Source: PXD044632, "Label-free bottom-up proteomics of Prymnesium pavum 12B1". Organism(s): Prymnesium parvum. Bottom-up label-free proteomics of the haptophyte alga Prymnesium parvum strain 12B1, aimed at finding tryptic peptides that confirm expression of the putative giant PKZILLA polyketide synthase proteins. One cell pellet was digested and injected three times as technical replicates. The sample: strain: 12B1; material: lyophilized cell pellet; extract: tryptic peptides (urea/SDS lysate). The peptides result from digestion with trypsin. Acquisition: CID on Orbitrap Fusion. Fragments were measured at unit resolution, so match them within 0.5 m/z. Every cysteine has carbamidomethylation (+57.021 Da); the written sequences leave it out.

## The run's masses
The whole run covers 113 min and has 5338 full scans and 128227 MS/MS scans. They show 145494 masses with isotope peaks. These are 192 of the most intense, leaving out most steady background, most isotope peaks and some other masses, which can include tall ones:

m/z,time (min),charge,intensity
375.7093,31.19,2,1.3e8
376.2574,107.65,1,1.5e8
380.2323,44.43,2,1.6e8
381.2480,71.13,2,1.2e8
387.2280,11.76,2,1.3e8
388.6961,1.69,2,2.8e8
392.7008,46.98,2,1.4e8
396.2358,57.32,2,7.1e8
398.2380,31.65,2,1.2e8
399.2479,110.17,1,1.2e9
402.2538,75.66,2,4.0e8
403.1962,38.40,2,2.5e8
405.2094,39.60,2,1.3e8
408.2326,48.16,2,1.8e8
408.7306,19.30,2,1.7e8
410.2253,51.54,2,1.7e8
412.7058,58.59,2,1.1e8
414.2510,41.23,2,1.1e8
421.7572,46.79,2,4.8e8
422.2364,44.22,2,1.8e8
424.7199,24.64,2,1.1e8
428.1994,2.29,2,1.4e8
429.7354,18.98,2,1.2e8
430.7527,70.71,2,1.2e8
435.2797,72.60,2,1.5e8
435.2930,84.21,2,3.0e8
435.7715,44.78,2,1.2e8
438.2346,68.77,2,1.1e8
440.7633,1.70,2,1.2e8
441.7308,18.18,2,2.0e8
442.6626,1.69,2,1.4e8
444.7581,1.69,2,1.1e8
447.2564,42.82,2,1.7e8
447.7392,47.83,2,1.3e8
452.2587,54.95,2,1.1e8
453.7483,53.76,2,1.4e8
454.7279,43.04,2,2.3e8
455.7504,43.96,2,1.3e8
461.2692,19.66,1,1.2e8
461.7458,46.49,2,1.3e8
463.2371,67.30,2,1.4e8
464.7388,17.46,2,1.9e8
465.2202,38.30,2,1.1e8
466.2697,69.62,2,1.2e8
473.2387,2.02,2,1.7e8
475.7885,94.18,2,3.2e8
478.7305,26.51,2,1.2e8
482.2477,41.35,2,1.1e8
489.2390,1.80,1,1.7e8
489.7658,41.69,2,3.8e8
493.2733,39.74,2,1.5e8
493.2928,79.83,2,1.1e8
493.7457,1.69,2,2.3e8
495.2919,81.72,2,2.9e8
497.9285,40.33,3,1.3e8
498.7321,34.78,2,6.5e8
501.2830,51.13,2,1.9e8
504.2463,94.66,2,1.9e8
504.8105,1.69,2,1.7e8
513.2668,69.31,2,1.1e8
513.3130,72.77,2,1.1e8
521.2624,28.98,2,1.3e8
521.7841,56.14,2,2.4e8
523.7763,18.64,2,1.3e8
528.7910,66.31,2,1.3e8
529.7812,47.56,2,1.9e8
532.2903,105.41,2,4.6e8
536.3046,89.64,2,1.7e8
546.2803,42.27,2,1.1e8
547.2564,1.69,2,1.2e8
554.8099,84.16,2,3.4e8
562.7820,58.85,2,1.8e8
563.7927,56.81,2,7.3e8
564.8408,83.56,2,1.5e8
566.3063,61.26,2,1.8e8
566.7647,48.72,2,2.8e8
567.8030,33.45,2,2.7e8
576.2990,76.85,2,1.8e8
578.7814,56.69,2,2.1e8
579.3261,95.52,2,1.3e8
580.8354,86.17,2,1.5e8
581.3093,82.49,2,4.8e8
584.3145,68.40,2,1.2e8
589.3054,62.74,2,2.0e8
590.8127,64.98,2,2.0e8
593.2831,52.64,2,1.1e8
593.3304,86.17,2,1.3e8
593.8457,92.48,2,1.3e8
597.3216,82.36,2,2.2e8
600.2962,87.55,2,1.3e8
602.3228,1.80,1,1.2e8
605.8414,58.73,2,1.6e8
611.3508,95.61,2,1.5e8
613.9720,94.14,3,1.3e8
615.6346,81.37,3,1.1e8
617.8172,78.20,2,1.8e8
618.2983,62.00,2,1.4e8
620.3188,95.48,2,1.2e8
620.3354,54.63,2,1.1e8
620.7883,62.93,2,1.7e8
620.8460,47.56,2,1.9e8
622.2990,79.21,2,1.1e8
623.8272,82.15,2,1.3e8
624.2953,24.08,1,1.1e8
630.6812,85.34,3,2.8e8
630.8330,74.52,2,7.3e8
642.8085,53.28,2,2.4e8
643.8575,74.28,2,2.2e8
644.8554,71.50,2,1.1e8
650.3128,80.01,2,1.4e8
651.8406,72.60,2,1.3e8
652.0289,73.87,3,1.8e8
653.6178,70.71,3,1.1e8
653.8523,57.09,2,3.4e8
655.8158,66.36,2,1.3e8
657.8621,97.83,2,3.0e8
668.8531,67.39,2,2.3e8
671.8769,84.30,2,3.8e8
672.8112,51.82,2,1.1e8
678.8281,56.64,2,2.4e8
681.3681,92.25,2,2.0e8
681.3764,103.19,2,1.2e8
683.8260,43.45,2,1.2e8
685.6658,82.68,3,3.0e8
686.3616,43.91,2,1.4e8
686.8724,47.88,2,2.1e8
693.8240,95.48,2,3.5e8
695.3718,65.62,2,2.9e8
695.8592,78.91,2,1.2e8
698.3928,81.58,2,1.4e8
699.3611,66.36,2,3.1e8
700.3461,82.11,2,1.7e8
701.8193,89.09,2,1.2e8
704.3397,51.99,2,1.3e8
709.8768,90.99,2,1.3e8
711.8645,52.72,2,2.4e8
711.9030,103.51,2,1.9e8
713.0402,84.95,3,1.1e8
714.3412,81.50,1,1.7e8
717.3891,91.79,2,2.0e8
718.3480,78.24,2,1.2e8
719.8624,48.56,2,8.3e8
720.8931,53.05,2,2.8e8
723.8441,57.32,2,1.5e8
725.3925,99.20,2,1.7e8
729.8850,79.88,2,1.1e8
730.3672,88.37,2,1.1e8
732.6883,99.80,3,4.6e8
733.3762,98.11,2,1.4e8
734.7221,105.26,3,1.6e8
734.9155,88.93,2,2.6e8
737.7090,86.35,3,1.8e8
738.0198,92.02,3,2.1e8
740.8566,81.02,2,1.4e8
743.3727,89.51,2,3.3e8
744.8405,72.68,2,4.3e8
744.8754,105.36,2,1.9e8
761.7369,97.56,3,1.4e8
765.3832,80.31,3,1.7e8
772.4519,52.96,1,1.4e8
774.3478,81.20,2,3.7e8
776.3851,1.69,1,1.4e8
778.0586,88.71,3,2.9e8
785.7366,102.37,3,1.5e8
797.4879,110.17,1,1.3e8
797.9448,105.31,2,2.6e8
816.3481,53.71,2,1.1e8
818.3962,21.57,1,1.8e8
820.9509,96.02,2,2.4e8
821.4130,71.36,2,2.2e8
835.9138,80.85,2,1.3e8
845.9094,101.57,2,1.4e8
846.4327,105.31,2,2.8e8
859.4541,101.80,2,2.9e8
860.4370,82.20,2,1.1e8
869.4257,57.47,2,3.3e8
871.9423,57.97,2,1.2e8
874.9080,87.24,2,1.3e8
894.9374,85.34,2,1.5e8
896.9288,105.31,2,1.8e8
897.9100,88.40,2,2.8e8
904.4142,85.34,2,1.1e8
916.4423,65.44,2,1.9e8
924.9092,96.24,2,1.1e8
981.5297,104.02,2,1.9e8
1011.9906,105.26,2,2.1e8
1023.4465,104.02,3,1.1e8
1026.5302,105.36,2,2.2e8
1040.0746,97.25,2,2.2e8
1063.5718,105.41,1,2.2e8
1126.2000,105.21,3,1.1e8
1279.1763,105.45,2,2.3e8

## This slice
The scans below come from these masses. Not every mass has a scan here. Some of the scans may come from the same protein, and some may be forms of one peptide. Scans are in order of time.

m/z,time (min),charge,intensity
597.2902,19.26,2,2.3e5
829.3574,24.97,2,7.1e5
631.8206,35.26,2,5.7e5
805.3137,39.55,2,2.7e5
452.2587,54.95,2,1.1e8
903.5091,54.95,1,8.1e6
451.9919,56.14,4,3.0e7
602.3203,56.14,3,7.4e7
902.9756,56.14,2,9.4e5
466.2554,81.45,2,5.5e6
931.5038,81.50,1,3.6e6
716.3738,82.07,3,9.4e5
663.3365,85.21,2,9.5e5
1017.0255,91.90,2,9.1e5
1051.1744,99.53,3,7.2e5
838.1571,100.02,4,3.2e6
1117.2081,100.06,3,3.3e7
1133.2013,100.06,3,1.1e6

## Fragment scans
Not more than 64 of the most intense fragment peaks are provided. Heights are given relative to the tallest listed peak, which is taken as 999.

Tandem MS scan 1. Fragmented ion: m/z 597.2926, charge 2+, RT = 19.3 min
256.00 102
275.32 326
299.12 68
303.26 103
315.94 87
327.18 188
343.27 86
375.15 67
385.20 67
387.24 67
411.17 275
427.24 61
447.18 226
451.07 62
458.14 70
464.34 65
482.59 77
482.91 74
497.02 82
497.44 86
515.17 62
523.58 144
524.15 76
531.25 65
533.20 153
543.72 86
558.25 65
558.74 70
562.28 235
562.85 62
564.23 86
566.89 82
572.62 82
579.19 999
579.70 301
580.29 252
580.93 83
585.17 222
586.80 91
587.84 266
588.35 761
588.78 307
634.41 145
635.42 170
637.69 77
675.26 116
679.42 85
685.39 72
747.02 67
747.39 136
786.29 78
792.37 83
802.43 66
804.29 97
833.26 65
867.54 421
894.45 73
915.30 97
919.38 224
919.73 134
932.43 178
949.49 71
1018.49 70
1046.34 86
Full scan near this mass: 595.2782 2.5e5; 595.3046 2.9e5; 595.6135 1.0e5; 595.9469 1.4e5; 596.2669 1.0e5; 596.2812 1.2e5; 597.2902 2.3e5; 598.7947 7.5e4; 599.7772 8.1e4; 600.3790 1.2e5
Interpretation: FNQELDGDKK (very high, 99%)
From: EML-like second beta-propeller domain-containing protein (AB1Y20_022749, A0AB34JKH3)
Peak annotations: y2 +KK 275.32; y4 +GD 447.18; y5 +D 562.28; y6 +L 675.26; y8 +QE 932.43; y9 +N 1046.34; b6 747.39; b8 +GD 919.38; y7 or b7 804.29; precursor-H2O^2 588.35

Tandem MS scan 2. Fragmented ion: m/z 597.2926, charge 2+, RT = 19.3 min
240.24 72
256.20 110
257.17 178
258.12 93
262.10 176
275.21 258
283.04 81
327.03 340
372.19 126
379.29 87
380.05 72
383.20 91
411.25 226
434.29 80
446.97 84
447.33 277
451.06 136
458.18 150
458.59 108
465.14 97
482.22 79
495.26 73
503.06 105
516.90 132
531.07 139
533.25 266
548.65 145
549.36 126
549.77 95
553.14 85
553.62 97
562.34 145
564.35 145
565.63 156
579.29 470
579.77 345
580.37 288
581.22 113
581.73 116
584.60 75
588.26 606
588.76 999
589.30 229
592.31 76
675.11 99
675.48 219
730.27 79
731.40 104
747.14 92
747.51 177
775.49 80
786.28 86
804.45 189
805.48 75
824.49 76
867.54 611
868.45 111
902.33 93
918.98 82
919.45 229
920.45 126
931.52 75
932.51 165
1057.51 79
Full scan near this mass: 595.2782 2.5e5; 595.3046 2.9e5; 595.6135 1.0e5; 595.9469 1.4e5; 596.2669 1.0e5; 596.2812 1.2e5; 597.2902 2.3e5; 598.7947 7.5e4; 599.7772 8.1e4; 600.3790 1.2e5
Same precursor as scan 1 and at about the same time. The peaks in common include scan 1's b6, b8, y2, y4, y5, y6 and y8.
Interpretation: FNQELDGDKK (very high, 98%)
From: EML-like second beta-propeller domain-containing protein (AB1Y20_022749, A0AB34JKH3)
Peak annotations: y2 +KK 275.21; y4 +GD 447.33; y5 +D 562.34; y6 +L 675.48; y8 +QE 932.51; b2 +FN 262.10; b6 747.51; b8 +GD 919.45; y2-H2O 257.17; b3-H2O 372.19; b6-NH3 730.27; b8-NH3 902.33; y7 or b7 804.45; precursor-H2O^2 588.76; b8 iso1 920.45

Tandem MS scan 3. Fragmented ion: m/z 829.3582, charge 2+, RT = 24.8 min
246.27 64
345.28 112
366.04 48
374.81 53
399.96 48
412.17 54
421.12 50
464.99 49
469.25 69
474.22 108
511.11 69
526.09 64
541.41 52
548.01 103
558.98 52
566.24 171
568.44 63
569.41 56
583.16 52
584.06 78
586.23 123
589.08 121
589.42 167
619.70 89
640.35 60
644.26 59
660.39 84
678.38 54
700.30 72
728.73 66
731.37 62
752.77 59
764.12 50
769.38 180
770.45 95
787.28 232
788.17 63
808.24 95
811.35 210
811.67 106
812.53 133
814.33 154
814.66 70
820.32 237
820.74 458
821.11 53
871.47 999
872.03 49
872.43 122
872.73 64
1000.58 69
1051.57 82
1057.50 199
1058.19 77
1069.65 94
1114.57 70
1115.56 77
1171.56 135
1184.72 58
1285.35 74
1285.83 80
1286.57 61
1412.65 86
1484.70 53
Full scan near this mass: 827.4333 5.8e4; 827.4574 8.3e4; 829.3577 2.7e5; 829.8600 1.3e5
Interpretation: SGGGGGGGGGGEGPGADEVAR (very high, 99%)
From: EML-like second beta-propeller domain-containing protein (AB1Y20_022749, A0AB34JKH3)
Peak annotations: y2 +AR 246.27; y3 +V 345.28; y4 +E 474.22; y5 +D 589.42; y6 +A 660.39; y8 +PG 814.33; y9 +G 871.47; y10 +E 1000.58; y11 +G 1057.50; y12 +G 1114.57; y13 +G 1171.56; y13^2 586.23; b12 787.28; b19 1412.65; b7-H2O 412.17; b8-H2O 469.25; b9-H2O 526.09; b10-H2O 583.16; b11-H2O 640.35; b12-H2O 769.38; b16-H2O 1051.57; precursor-H2O^2 820.74; b12-H2O iso1 770.45; b12 iso1 788.17

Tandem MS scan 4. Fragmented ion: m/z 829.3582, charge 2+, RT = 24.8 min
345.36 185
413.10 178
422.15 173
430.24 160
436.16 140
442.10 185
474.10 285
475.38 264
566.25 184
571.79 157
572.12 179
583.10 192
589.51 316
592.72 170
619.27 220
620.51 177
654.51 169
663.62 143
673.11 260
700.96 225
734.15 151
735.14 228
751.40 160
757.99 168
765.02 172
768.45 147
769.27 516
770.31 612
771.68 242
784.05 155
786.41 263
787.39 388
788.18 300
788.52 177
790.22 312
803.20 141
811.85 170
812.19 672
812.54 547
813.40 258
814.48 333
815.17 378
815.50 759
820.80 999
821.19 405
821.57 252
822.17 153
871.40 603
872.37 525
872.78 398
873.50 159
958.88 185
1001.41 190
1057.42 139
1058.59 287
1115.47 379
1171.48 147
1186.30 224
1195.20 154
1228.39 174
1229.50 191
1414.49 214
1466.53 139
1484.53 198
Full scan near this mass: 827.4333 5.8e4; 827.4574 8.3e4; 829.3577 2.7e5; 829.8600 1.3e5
The same precursor as scan 3 and at about the same time. The peaks in common include scan 3's b12, y3, y4, y5, y8, y9, y11 and y13.
Interpretation: SGGGGGGGGGGEGPGADEVAR (high, 90%)
From: EML-like second beta-propeller domain-containing protein (AB1Y20_022749, A0AB34JKH3)
Peak annotations: y3 +VAR 345.36; y4 +E 474.10; y5 +D 589.51; y8 +PGA 814.48; y9 +G 871.40; y11 +GE 1057.42; y13 +GG 1171.48; y14 +G 1228.39; b7 430.24; b12 787.39; b12-H2O 769.27; precursor-H2O^2 820.80

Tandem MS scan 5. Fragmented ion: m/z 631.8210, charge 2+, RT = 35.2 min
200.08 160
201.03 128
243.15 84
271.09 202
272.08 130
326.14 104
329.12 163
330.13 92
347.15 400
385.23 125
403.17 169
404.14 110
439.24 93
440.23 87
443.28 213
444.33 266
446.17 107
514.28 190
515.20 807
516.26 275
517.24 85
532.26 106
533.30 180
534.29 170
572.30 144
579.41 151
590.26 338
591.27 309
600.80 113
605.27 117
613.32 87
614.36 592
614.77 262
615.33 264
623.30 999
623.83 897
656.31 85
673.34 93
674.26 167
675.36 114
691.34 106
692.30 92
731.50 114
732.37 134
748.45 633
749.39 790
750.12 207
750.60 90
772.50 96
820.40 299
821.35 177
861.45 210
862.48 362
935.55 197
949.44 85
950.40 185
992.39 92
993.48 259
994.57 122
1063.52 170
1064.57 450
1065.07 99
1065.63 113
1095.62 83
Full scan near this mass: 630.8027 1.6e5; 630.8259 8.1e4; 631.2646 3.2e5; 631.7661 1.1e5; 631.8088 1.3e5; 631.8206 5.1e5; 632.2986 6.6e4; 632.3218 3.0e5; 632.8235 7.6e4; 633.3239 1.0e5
Interpretation: AQAMLGTGPTTSK (very high, 99%)
From: EML-like second beta-propeller domain-containing protein (AB1Y20_022749, A0AB34JKH3)
Peak annotations: y5 533.30; y6 +G 590.26; y7 +T 691.34; y8 +G 748.45; y9 +L 861.45; y10 +M 992.39; y11 +A 1063.52; y11^2 532.26; b2 +AQ 200.08; b3 +A 271.09; b5 +ML 515.20; b6 +G 572.30; b7 +T 673.34; y7-NH3 674.26; b7-NH3 656.31; a3 243.15

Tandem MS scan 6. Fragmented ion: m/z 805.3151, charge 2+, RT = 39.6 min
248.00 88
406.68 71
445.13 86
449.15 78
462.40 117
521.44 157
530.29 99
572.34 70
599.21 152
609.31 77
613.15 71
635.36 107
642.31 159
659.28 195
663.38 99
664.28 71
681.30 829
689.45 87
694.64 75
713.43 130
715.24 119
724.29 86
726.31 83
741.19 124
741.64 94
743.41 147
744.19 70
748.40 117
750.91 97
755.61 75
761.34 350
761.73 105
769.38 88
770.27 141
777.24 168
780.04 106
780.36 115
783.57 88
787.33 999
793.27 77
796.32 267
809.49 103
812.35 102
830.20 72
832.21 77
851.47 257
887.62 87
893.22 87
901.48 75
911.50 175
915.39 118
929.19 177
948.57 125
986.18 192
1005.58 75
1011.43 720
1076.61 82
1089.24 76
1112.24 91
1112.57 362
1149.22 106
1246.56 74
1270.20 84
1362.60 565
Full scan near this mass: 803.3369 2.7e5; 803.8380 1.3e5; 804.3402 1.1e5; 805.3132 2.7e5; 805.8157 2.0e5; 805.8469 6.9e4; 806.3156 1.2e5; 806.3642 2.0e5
Interpretation: SCSYTCAVCTSDAK (very high, 99%)
From: EML-like second beta-propeller domain-containing protein (AB1Y20_022749, A0AB34JKH3)
Peak annotations: y6 681.30; y7 +V 780.36; y8 +A 851.47; y9 +C 1011.43; y10 +T 1112.57; y12 +SY 1362.60; y13^2 +C 761.73; b2 +SC 248.00; b5 +SYT 599.21; b7 +CA 830.20; y6-H2O 663.38; b6-H2O 741.19; b7-H2O 812.35; a8 901.48; precursor-H2O^2 796.32

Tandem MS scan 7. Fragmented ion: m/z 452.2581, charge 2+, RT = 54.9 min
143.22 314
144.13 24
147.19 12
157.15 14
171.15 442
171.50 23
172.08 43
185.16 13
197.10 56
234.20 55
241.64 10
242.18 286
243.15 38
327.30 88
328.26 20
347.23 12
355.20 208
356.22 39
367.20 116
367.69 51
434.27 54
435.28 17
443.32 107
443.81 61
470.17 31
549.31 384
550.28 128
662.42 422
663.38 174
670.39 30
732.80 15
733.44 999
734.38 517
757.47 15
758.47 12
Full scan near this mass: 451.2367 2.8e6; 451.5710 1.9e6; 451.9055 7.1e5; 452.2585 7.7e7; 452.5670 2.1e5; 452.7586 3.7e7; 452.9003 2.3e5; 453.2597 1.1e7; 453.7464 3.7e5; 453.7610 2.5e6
Interpretation: GLAIDSISK (very high, 99%)
From: Transketolase (AB1Y20_001619, A0AB34K965)
Peak annotations: y1 +K 147.19; y2 +S 234.20; y3 +I 347.23; y4 +S 434.27; y5 +D 549.31; y6 +I 662.42; y7 +A 733.44; y7^2 367.20; b2 +GL 171.15; b3 +A 242.18; b4 +I 355.20; b5 +D 470.17; b7 +SI 670.39; b8 +S 757.47; a2 143.22; a4 327.30; precursor-H2O^2 443.32; b4 iso1 356.22; y4 iso1 435.28; y5 iso1 550.28; y6 iso1 663.38; y7 iso1 734.38

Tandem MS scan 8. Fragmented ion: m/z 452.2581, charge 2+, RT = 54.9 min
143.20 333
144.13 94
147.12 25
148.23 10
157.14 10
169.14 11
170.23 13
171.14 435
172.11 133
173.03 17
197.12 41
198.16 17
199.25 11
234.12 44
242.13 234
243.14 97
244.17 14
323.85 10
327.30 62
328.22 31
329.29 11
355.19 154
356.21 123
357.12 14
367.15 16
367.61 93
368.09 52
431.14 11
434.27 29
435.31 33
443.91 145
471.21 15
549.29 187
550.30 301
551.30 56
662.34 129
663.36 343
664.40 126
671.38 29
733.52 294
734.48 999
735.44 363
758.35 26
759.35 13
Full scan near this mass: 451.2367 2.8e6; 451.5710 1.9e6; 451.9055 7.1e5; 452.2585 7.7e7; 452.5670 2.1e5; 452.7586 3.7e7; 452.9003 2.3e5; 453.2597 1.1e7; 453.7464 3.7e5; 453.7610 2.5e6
The same precursor as scan 7 and at about the same time. Recurring here: scan 7's b4, y1, y2, y4, y5, y6, y7 and y7^2.
Interpretation: GLAIDSISK (very high, 99%)
From: Transketolase (AB1Y20_001619, A0AB34K965)
Peak annotations: y1 +K 147.12; y2 +S 234.12; y4 +SI 434.27; y5 +D 549.29; y6 +I 662.34; y7 +A 733.52; y7^2 367.61; b2 +GL 171.14; b3 +A 242.13; b4 +I 355.19; a2 143.20; a4 327.30

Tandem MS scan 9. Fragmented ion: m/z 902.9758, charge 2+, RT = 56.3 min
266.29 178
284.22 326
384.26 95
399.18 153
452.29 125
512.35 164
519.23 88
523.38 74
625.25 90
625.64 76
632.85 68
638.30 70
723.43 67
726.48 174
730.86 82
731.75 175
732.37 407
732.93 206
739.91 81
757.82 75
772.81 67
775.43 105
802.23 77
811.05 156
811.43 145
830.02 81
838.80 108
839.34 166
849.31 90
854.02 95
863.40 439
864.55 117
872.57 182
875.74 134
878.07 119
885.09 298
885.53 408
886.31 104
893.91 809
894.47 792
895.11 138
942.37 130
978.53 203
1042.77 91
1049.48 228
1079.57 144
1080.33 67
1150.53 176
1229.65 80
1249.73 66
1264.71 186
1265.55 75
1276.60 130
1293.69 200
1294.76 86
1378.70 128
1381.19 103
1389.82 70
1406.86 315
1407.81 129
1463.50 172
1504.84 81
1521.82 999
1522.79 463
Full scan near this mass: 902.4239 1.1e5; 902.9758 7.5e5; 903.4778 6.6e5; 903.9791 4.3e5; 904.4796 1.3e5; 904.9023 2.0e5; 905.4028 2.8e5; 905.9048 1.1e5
Interpretation: LAAATLNTADHTIIDHK (very high, 99%)
From: Transketolase (AB1Y20_001619, A0AB34K965)
Peak annotations: y2 +HK 284.22; y3 +D 399.18; y4 +I 512.35; y5 +I 625.25; y6 +T 726.48; y7 +H 863.40; y8 +D 978.53; y9 +A 1049.48; y10 +T 1150.53; y11 +N 1264.71; y11^2 632.85; y13^2 +TL 739.91; y14^2 +A 775.43; y15^2 +A 811.05; b10 942.37; b11 +H 1079.57; b13 +TI 1293.69; b14 +I 1406.86; b15 +D 1521.82; b16^2 +H 830.02; b6-H2O 523.38; b7-NH3 638.30; b13-NH3 1276.60; b14-NH3 1389.82; b15-NH3 1504.84; precursor-H2O^2 893.91; y7 iso1 864.55; y11 iso1 1265.55; b13 iso1 1294.76; b14 iso1 1407.81; b15 iso1 1522.79

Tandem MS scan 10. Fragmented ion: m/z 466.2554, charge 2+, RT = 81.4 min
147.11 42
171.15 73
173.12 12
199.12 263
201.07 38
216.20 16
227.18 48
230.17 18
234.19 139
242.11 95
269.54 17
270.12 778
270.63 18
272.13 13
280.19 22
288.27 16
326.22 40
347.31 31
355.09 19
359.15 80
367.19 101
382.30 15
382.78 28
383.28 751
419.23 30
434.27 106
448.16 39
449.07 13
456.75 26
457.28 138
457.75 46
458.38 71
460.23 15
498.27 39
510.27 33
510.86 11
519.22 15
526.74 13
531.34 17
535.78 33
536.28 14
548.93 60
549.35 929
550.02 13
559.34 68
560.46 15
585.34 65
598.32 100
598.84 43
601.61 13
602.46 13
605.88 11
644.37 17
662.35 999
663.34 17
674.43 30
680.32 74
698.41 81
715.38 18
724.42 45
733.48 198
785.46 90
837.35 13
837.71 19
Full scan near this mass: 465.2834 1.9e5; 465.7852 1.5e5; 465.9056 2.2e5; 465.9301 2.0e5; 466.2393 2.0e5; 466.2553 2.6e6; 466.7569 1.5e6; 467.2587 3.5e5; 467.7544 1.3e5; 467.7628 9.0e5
Relative to scan 7, the neutral mass is about 27.99 Da heavier. The peaks in common include scan 7's y1, y2, y3, y4, y5, y6, y7 and y7^2. Moved by the same mass: that scan's b2 to 199.12, b3 to 270.12, b4 to 383.28, b5 to 498.27, b7 to 698.41.
Interpretation: [Formyl]-GLAIDSISK (high, 90%)
From: Transketolase (AB1Y20_001619, A0AB34K965)
Peak annotations: y1 +K 147.11; y2 +S 234.19; y3 +I 347.31; y4 +S 434.27; y5 +D 549.35; y6 +I 662.35; y7 +A 733.48; y7^2 367.19; b2 +[Formyl]-GL 199.12; b3 +A 270.12; b4 +I 383.28; b5 +D 498.27; b6 +S 585.34; b7 +I 698.41; b8 +S 785.46; b7-H2O 680.32; a2 171.15; a3 242.11; precursor-H2O^2 457.28; y6 iso1 663.34

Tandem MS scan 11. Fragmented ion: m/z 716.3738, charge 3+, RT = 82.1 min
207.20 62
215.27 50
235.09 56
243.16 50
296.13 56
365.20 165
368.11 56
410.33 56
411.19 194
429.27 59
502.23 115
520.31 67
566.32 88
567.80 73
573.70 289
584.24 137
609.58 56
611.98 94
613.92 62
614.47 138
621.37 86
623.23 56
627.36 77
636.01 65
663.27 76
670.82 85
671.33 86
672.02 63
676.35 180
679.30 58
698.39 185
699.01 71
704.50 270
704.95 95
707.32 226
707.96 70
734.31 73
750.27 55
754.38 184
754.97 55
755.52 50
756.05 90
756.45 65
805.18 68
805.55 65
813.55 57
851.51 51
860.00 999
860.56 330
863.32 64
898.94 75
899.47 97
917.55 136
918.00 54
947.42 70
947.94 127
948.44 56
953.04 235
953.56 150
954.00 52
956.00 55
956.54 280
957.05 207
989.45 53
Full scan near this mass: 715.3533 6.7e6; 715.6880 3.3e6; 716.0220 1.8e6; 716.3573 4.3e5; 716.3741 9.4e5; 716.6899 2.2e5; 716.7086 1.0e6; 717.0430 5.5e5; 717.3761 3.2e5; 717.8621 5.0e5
Interpretation: EIADPNGVQINQIVLSHSGR (high, 90%)
From: EML-like second beta-propeller domain-containing protein (AB1Y20_022749, A0AB34JKH3)
Peak annotations: y12^2 676.35; y14^2 +GV 754.38; y16^2 +PN 860.00; y16^3 573.70; y17^2 +D 917.55; y18^2 +A 953.04; b2 +EI 243.16; b4 +AD 429.27; b3-H2O 296.13; b4-H2O 411.19; b6-NH3 623.23; b7-H2O 679.30

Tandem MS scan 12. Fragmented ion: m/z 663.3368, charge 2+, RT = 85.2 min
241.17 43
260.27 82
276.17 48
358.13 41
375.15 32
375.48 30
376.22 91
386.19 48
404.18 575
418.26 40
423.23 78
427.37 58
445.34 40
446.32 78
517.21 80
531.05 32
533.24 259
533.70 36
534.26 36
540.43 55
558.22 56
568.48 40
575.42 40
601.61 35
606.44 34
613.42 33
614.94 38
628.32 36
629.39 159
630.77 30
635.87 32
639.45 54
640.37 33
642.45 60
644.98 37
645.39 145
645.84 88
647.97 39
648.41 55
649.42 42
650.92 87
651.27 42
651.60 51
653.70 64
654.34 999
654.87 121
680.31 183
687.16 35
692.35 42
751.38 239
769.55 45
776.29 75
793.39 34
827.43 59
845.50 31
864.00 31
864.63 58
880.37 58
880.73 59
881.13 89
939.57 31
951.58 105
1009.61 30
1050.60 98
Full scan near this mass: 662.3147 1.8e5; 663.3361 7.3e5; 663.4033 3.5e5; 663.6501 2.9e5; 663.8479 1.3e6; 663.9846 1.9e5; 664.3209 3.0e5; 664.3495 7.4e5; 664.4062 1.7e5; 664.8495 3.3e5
Interpretation: QFVSLAFSPDSK (very high, 99%)
From: EML-like second beta-propeller domain-containing protein (AB1Y20_022749, A0AB34JKH3)
Peak annotations: y4 446.32; y5 +S 533.24; y6 +F 680.31; y7 +A 751.38; y7^2 376.22; y9 +SL 951.58; y10 +V 1050.60; b2 +QF 276.17; b3 +V 375.15; b5 +SL 575.42; b7 +AF 793.39; b8 +S 880.37; b3-NH3 358.13; b4-NH3 445.34; b5-NH3 558.22; b6-H2O 628.32; b6-NH3 629.39; precursor-H2O^2 654.34

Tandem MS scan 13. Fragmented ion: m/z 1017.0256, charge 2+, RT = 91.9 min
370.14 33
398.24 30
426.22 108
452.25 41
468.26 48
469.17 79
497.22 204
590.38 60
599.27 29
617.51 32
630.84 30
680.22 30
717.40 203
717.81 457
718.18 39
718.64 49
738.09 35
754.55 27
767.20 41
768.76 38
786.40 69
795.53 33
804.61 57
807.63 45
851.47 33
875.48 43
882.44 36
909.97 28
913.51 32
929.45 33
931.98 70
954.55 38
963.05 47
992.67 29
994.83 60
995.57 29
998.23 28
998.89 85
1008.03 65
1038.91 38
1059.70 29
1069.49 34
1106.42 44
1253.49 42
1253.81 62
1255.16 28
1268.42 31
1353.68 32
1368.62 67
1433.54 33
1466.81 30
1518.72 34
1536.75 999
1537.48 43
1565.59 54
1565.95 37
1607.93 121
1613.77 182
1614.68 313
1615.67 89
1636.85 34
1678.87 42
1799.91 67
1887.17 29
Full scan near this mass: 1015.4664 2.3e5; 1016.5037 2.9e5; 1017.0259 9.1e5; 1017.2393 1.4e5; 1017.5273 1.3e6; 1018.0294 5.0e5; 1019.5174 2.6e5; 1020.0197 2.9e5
Interpretation: AVLAAAPADGNSIDSIVAYSK (very high, 99%)
From: EML-like second beta-propeller domain-containing protein (AB1Y20_022749, A0AB34JKH3)
Peak annotations: y4 468.26; y8 882.44; y9 +I 995.57; y13 1368.62; y15 +PA 1536.75; y16 +A 1607.93; y16^2 804.61; y17 +A 1678.87; y18^2 +A 875.48; y19^2 +L 931.98; b5 426.22; b6 +A 497.22; b15 1353.68; b16 +I 1466.81; b17 +V 1565.95; b18 +A 1636.85; b19 +Y 1799.91; y15-H2O 1518.72; a5 398.24; precursor-H2O^2 1008.03

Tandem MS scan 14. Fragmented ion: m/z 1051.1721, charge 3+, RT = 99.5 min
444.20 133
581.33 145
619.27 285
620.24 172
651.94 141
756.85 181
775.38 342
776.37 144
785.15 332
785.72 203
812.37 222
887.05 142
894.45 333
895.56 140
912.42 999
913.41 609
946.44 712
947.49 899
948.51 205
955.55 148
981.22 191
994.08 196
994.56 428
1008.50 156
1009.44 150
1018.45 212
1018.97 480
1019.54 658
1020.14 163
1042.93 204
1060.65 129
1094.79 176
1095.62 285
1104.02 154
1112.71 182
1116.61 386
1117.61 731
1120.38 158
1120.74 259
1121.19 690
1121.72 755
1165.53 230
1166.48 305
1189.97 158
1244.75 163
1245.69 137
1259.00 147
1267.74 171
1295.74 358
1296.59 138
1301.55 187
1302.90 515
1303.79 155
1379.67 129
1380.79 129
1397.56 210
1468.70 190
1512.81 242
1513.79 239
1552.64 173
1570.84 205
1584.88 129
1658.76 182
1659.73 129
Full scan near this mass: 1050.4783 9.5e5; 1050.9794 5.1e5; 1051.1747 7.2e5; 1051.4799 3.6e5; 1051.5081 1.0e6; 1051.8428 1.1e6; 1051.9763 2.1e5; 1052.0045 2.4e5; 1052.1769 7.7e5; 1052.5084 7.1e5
Interpretation: GHPEFGWTPGVESTTGPLGQGIGNGVGMAAAAK (high, 90%)
From: Transketolase (AB1Y20_001619, A0AB34K965)
Peak annotations: y7 619.27; y9 +GV 775.38; y11 +GN 946.44; y13 +GI 1116.61; y14 +Q 1244.75; y15 +G 1301.55; y17^2 +PL 756.85; y18^2 +G 785.15; y22^2 994.08; y25^2 +PGV 1120.74; b8 912.42; b11 +PGV 1165.53; b20^2 1018.97; b22^2 +GI 1104.02; b27^2 1295.74; b8-H2O 894.45; y9 iso1 776.37; b8-H2O iso1 895.56; b8 iso1 913.41; y14 iso1 1245.69

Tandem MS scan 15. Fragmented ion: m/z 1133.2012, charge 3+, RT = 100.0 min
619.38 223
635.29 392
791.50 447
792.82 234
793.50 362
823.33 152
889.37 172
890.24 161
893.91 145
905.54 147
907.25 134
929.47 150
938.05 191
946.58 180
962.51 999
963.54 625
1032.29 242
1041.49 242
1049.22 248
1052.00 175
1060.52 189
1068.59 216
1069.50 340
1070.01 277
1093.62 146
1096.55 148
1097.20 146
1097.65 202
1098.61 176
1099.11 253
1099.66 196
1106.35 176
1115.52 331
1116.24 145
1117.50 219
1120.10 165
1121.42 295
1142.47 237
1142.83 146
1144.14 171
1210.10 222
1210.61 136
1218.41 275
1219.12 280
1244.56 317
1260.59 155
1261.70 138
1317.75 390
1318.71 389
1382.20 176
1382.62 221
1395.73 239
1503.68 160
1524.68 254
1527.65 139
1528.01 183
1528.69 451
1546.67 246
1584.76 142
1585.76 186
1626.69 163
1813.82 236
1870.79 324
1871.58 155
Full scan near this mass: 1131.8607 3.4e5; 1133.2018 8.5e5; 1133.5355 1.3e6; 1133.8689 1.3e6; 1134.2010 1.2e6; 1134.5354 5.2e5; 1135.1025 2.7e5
Interpretation: TPGHPEFGW[Dioxidation]TPGVESTTGPLGQGIGNGVGM[Oxidation]AAAAK (high, 85%)
From: Transketolase (AB1Y20_001619, A0AB34K965)
Peak annotations: y7 635.29; y9 +GV 791.50; y10 +N 905.54; y11 +G 962.51; y14 +QGI 1260.59; y15 +G 1317.75; y18 +GPL 1584.76; y18^2 792.82; y20^2 +TT 893.91; y23^2 +VES 1052.00; y31^2 1503.68; y34^3 +PGH 1099.66; b6 619.38; b8 +FG 823.33; b9 +W[Dioxidation] 1041.49; b10 +T 1142.47; b13 +PGV 1395.73; b14 +E 1524.68; b17 +STT 1813.82; b18 +G 1870.79; b21^2 +PLG 1069.50; b28^2 1382.62; b34^2 1626.69; b21-H2O^2 1060.52; y11 iso1 963.54; y14 iso1 1261.70; y15 iso1 1318.71

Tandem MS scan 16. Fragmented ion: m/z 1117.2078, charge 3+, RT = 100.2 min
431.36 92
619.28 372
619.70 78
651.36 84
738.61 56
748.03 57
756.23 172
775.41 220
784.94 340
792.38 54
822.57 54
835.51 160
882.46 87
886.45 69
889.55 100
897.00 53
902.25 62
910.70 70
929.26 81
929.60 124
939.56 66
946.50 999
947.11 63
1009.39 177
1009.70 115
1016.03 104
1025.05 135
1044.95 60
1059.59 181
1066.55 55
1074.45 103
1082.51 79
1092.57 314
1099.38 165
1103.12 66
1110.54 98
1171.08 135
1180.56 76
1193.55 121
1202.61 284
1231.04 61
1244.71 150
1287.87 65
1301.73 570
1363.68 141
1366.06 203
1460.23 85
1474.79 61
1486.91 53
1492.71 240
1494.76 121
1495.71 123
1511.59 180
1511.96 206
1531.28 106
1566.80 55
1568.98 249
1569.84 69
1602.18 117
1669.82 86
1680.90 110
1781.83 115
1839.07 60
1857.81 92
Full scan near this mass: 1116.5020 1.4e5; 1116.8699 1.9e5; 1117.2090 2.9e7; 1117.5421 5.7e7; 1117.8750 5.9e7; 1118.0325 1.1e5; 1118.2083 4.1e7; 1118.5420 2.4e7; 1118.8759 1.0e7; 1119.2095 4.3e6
Against scan 14, the neutral mass is about 198.11 Da heavier. Recurring here: that scan's y9, y11, y14, y15 and y18^2. Moved by the same mass, divided by the ion's charge: that scan's b8 to 1110.54 (b10 here), b11 to 1363.68 (b13 here), b22^2 to 1202.61 (b24^2 here).
Interpretation: TPGHPEFGWTPGVESTTGPLGQGIGNGVGMAAAAK (very high, 99%)
From: Transketolase (AB1Y20_001619, A0AB34K965)
Peak annotations: y5 431.36; y9 775.41; y10 +N 889.55; y11 +G 946.50; y12 +I 1059.59; y14 +QG 1244.71; y15 +G 1301.73; y15^2 651.36; y17 +PL 1511.96; y17^2 756.23; y18 +G 1568.98; y18^2 784.94; y19 +T 1669.82; y19^2 835.51; y20^2 +T 886.45; y21^2 +S 929.60; y26^2 1171.08; b9 1009.39; b10 +T 1110.54; b13 +PGV 1363.68; b14 +E 1492.71; b16 +ST 1680.90; b17 +T 1781.83; b20^2 +GPL 1025.05; b24^2 1202.61; b25^2 +G 1231.04; b30^2 1460.23; b31^2 +A 1495.71; b32^2 +A 1531.28; b33^2 +A 1566.80; b34^2 +A 1602.18; y17-NH3 1494.76; b10-H2O 1092.57; b14-H2O 1474.79; b17-H2O^2 882.46; b20-H2O^2 1016.03; b24-H2O^2 1193.55; b31-H2O^2 1486.91; a10 1082.51; b6 or y7 619.28; y29^2 or b28^2 1366.06; y18 iso1 1569.84

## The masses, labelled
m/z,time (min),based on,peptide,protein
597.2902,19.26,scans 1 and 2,FNQELDGDKK,EML-like second beta-propeller domain-containing protein (A0AB34JKH3)
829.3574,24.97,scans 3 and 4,SGGGGGGGGGGEGPGADEVAR,EML-like second beta-propeller domain-containing protein (A0AB34JKH3)
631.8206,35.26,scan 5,AQAMLGTGPTTSK,EML-like second beta-propeller domain-containing protein (A0AB34JKH3)
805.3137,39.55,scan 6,SCSYTCAVCTSDAK,EML-like second beta-propeller domain-containing protein (A0AB34JKH3)
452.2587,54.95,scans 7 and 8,GLAIDSISK,Transketolase (A0AB34K965)
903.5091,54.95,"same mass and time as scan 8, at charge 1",GLAIDSISK,Transketolase (A0AB34K965)
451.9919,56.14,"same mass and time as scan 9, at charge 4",LAAATLNTADHTIIDHK,Transketolase (A0AB34K965)
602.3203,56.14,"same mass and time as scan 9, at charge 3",LAAATLNTADHTIIDHK,Transketolase (A0AB34K965)
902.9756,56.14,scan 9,LAAATLNTADHTIIDHK,Transketolase (A0AB34K965)
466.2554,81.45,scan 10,[Formyl]-GLAIDSISK,Transketolase (A0AB34K965)
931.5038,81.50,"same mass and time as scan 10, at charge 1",[Formyl]-GLAIDSISK,Transketolase (A0AB34K965)
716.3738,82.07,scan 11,EIADPNGVQINQIVLSHSGR,EML-like second beta-propeller domain-containing protein (A0AB34JKH3)
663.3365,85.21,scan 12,QFVSLAFSPDSK,EML-like second beta-propeller domain-containing protein (A0AB34JKH3)
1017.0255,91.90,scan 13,AVLAAAPADGNSIDSIVAYSK,EML-like second beta-propeller domain-containing protein (A0AB34JKH3)
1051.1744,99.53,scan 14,GHPEFGWTPGVESTTGPLGQGIGNGVGMAAAAK,Transketolase (A0AB34K965)
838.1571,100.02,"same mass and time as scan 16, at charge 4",TPGHPEFGWTPGVESTTGPLGQGIGNGVGMAAAAK,Transketolase (A0AB34K965)
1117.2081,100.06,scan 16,TPGHPEFGWTPGVESTTGPLGQGIGNGVGMAAAAK,Transketolase (A0AB34K965)
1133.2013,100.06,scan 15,TPGHPEFGW[Dioxidation]TPGVESTTGPLGQGIGNGVGM[Oxidation]AAAAK,Transketolase (A0AB34K965)

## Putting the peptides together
- Scans 1, 2, 3, 4, 5, 6, 11, 12 and 13: 7 peptides of EML-like second beta-propeller domain-containing protein (AB1Y20_022749, A0AB34JKH3). These scans cover residues 111-122, 235-255, 506-519, 541-560, 689-698, 1110-1122 and 1126-1146 of its 1183 residues.
- Scans 7, 8, 9, 10, 14, 15 and 16: 4 peptides of Transketolase (AB1Y20_001619, A0AB34K965). These scans cover residues 59-67 and 143-194 of its 697 residues.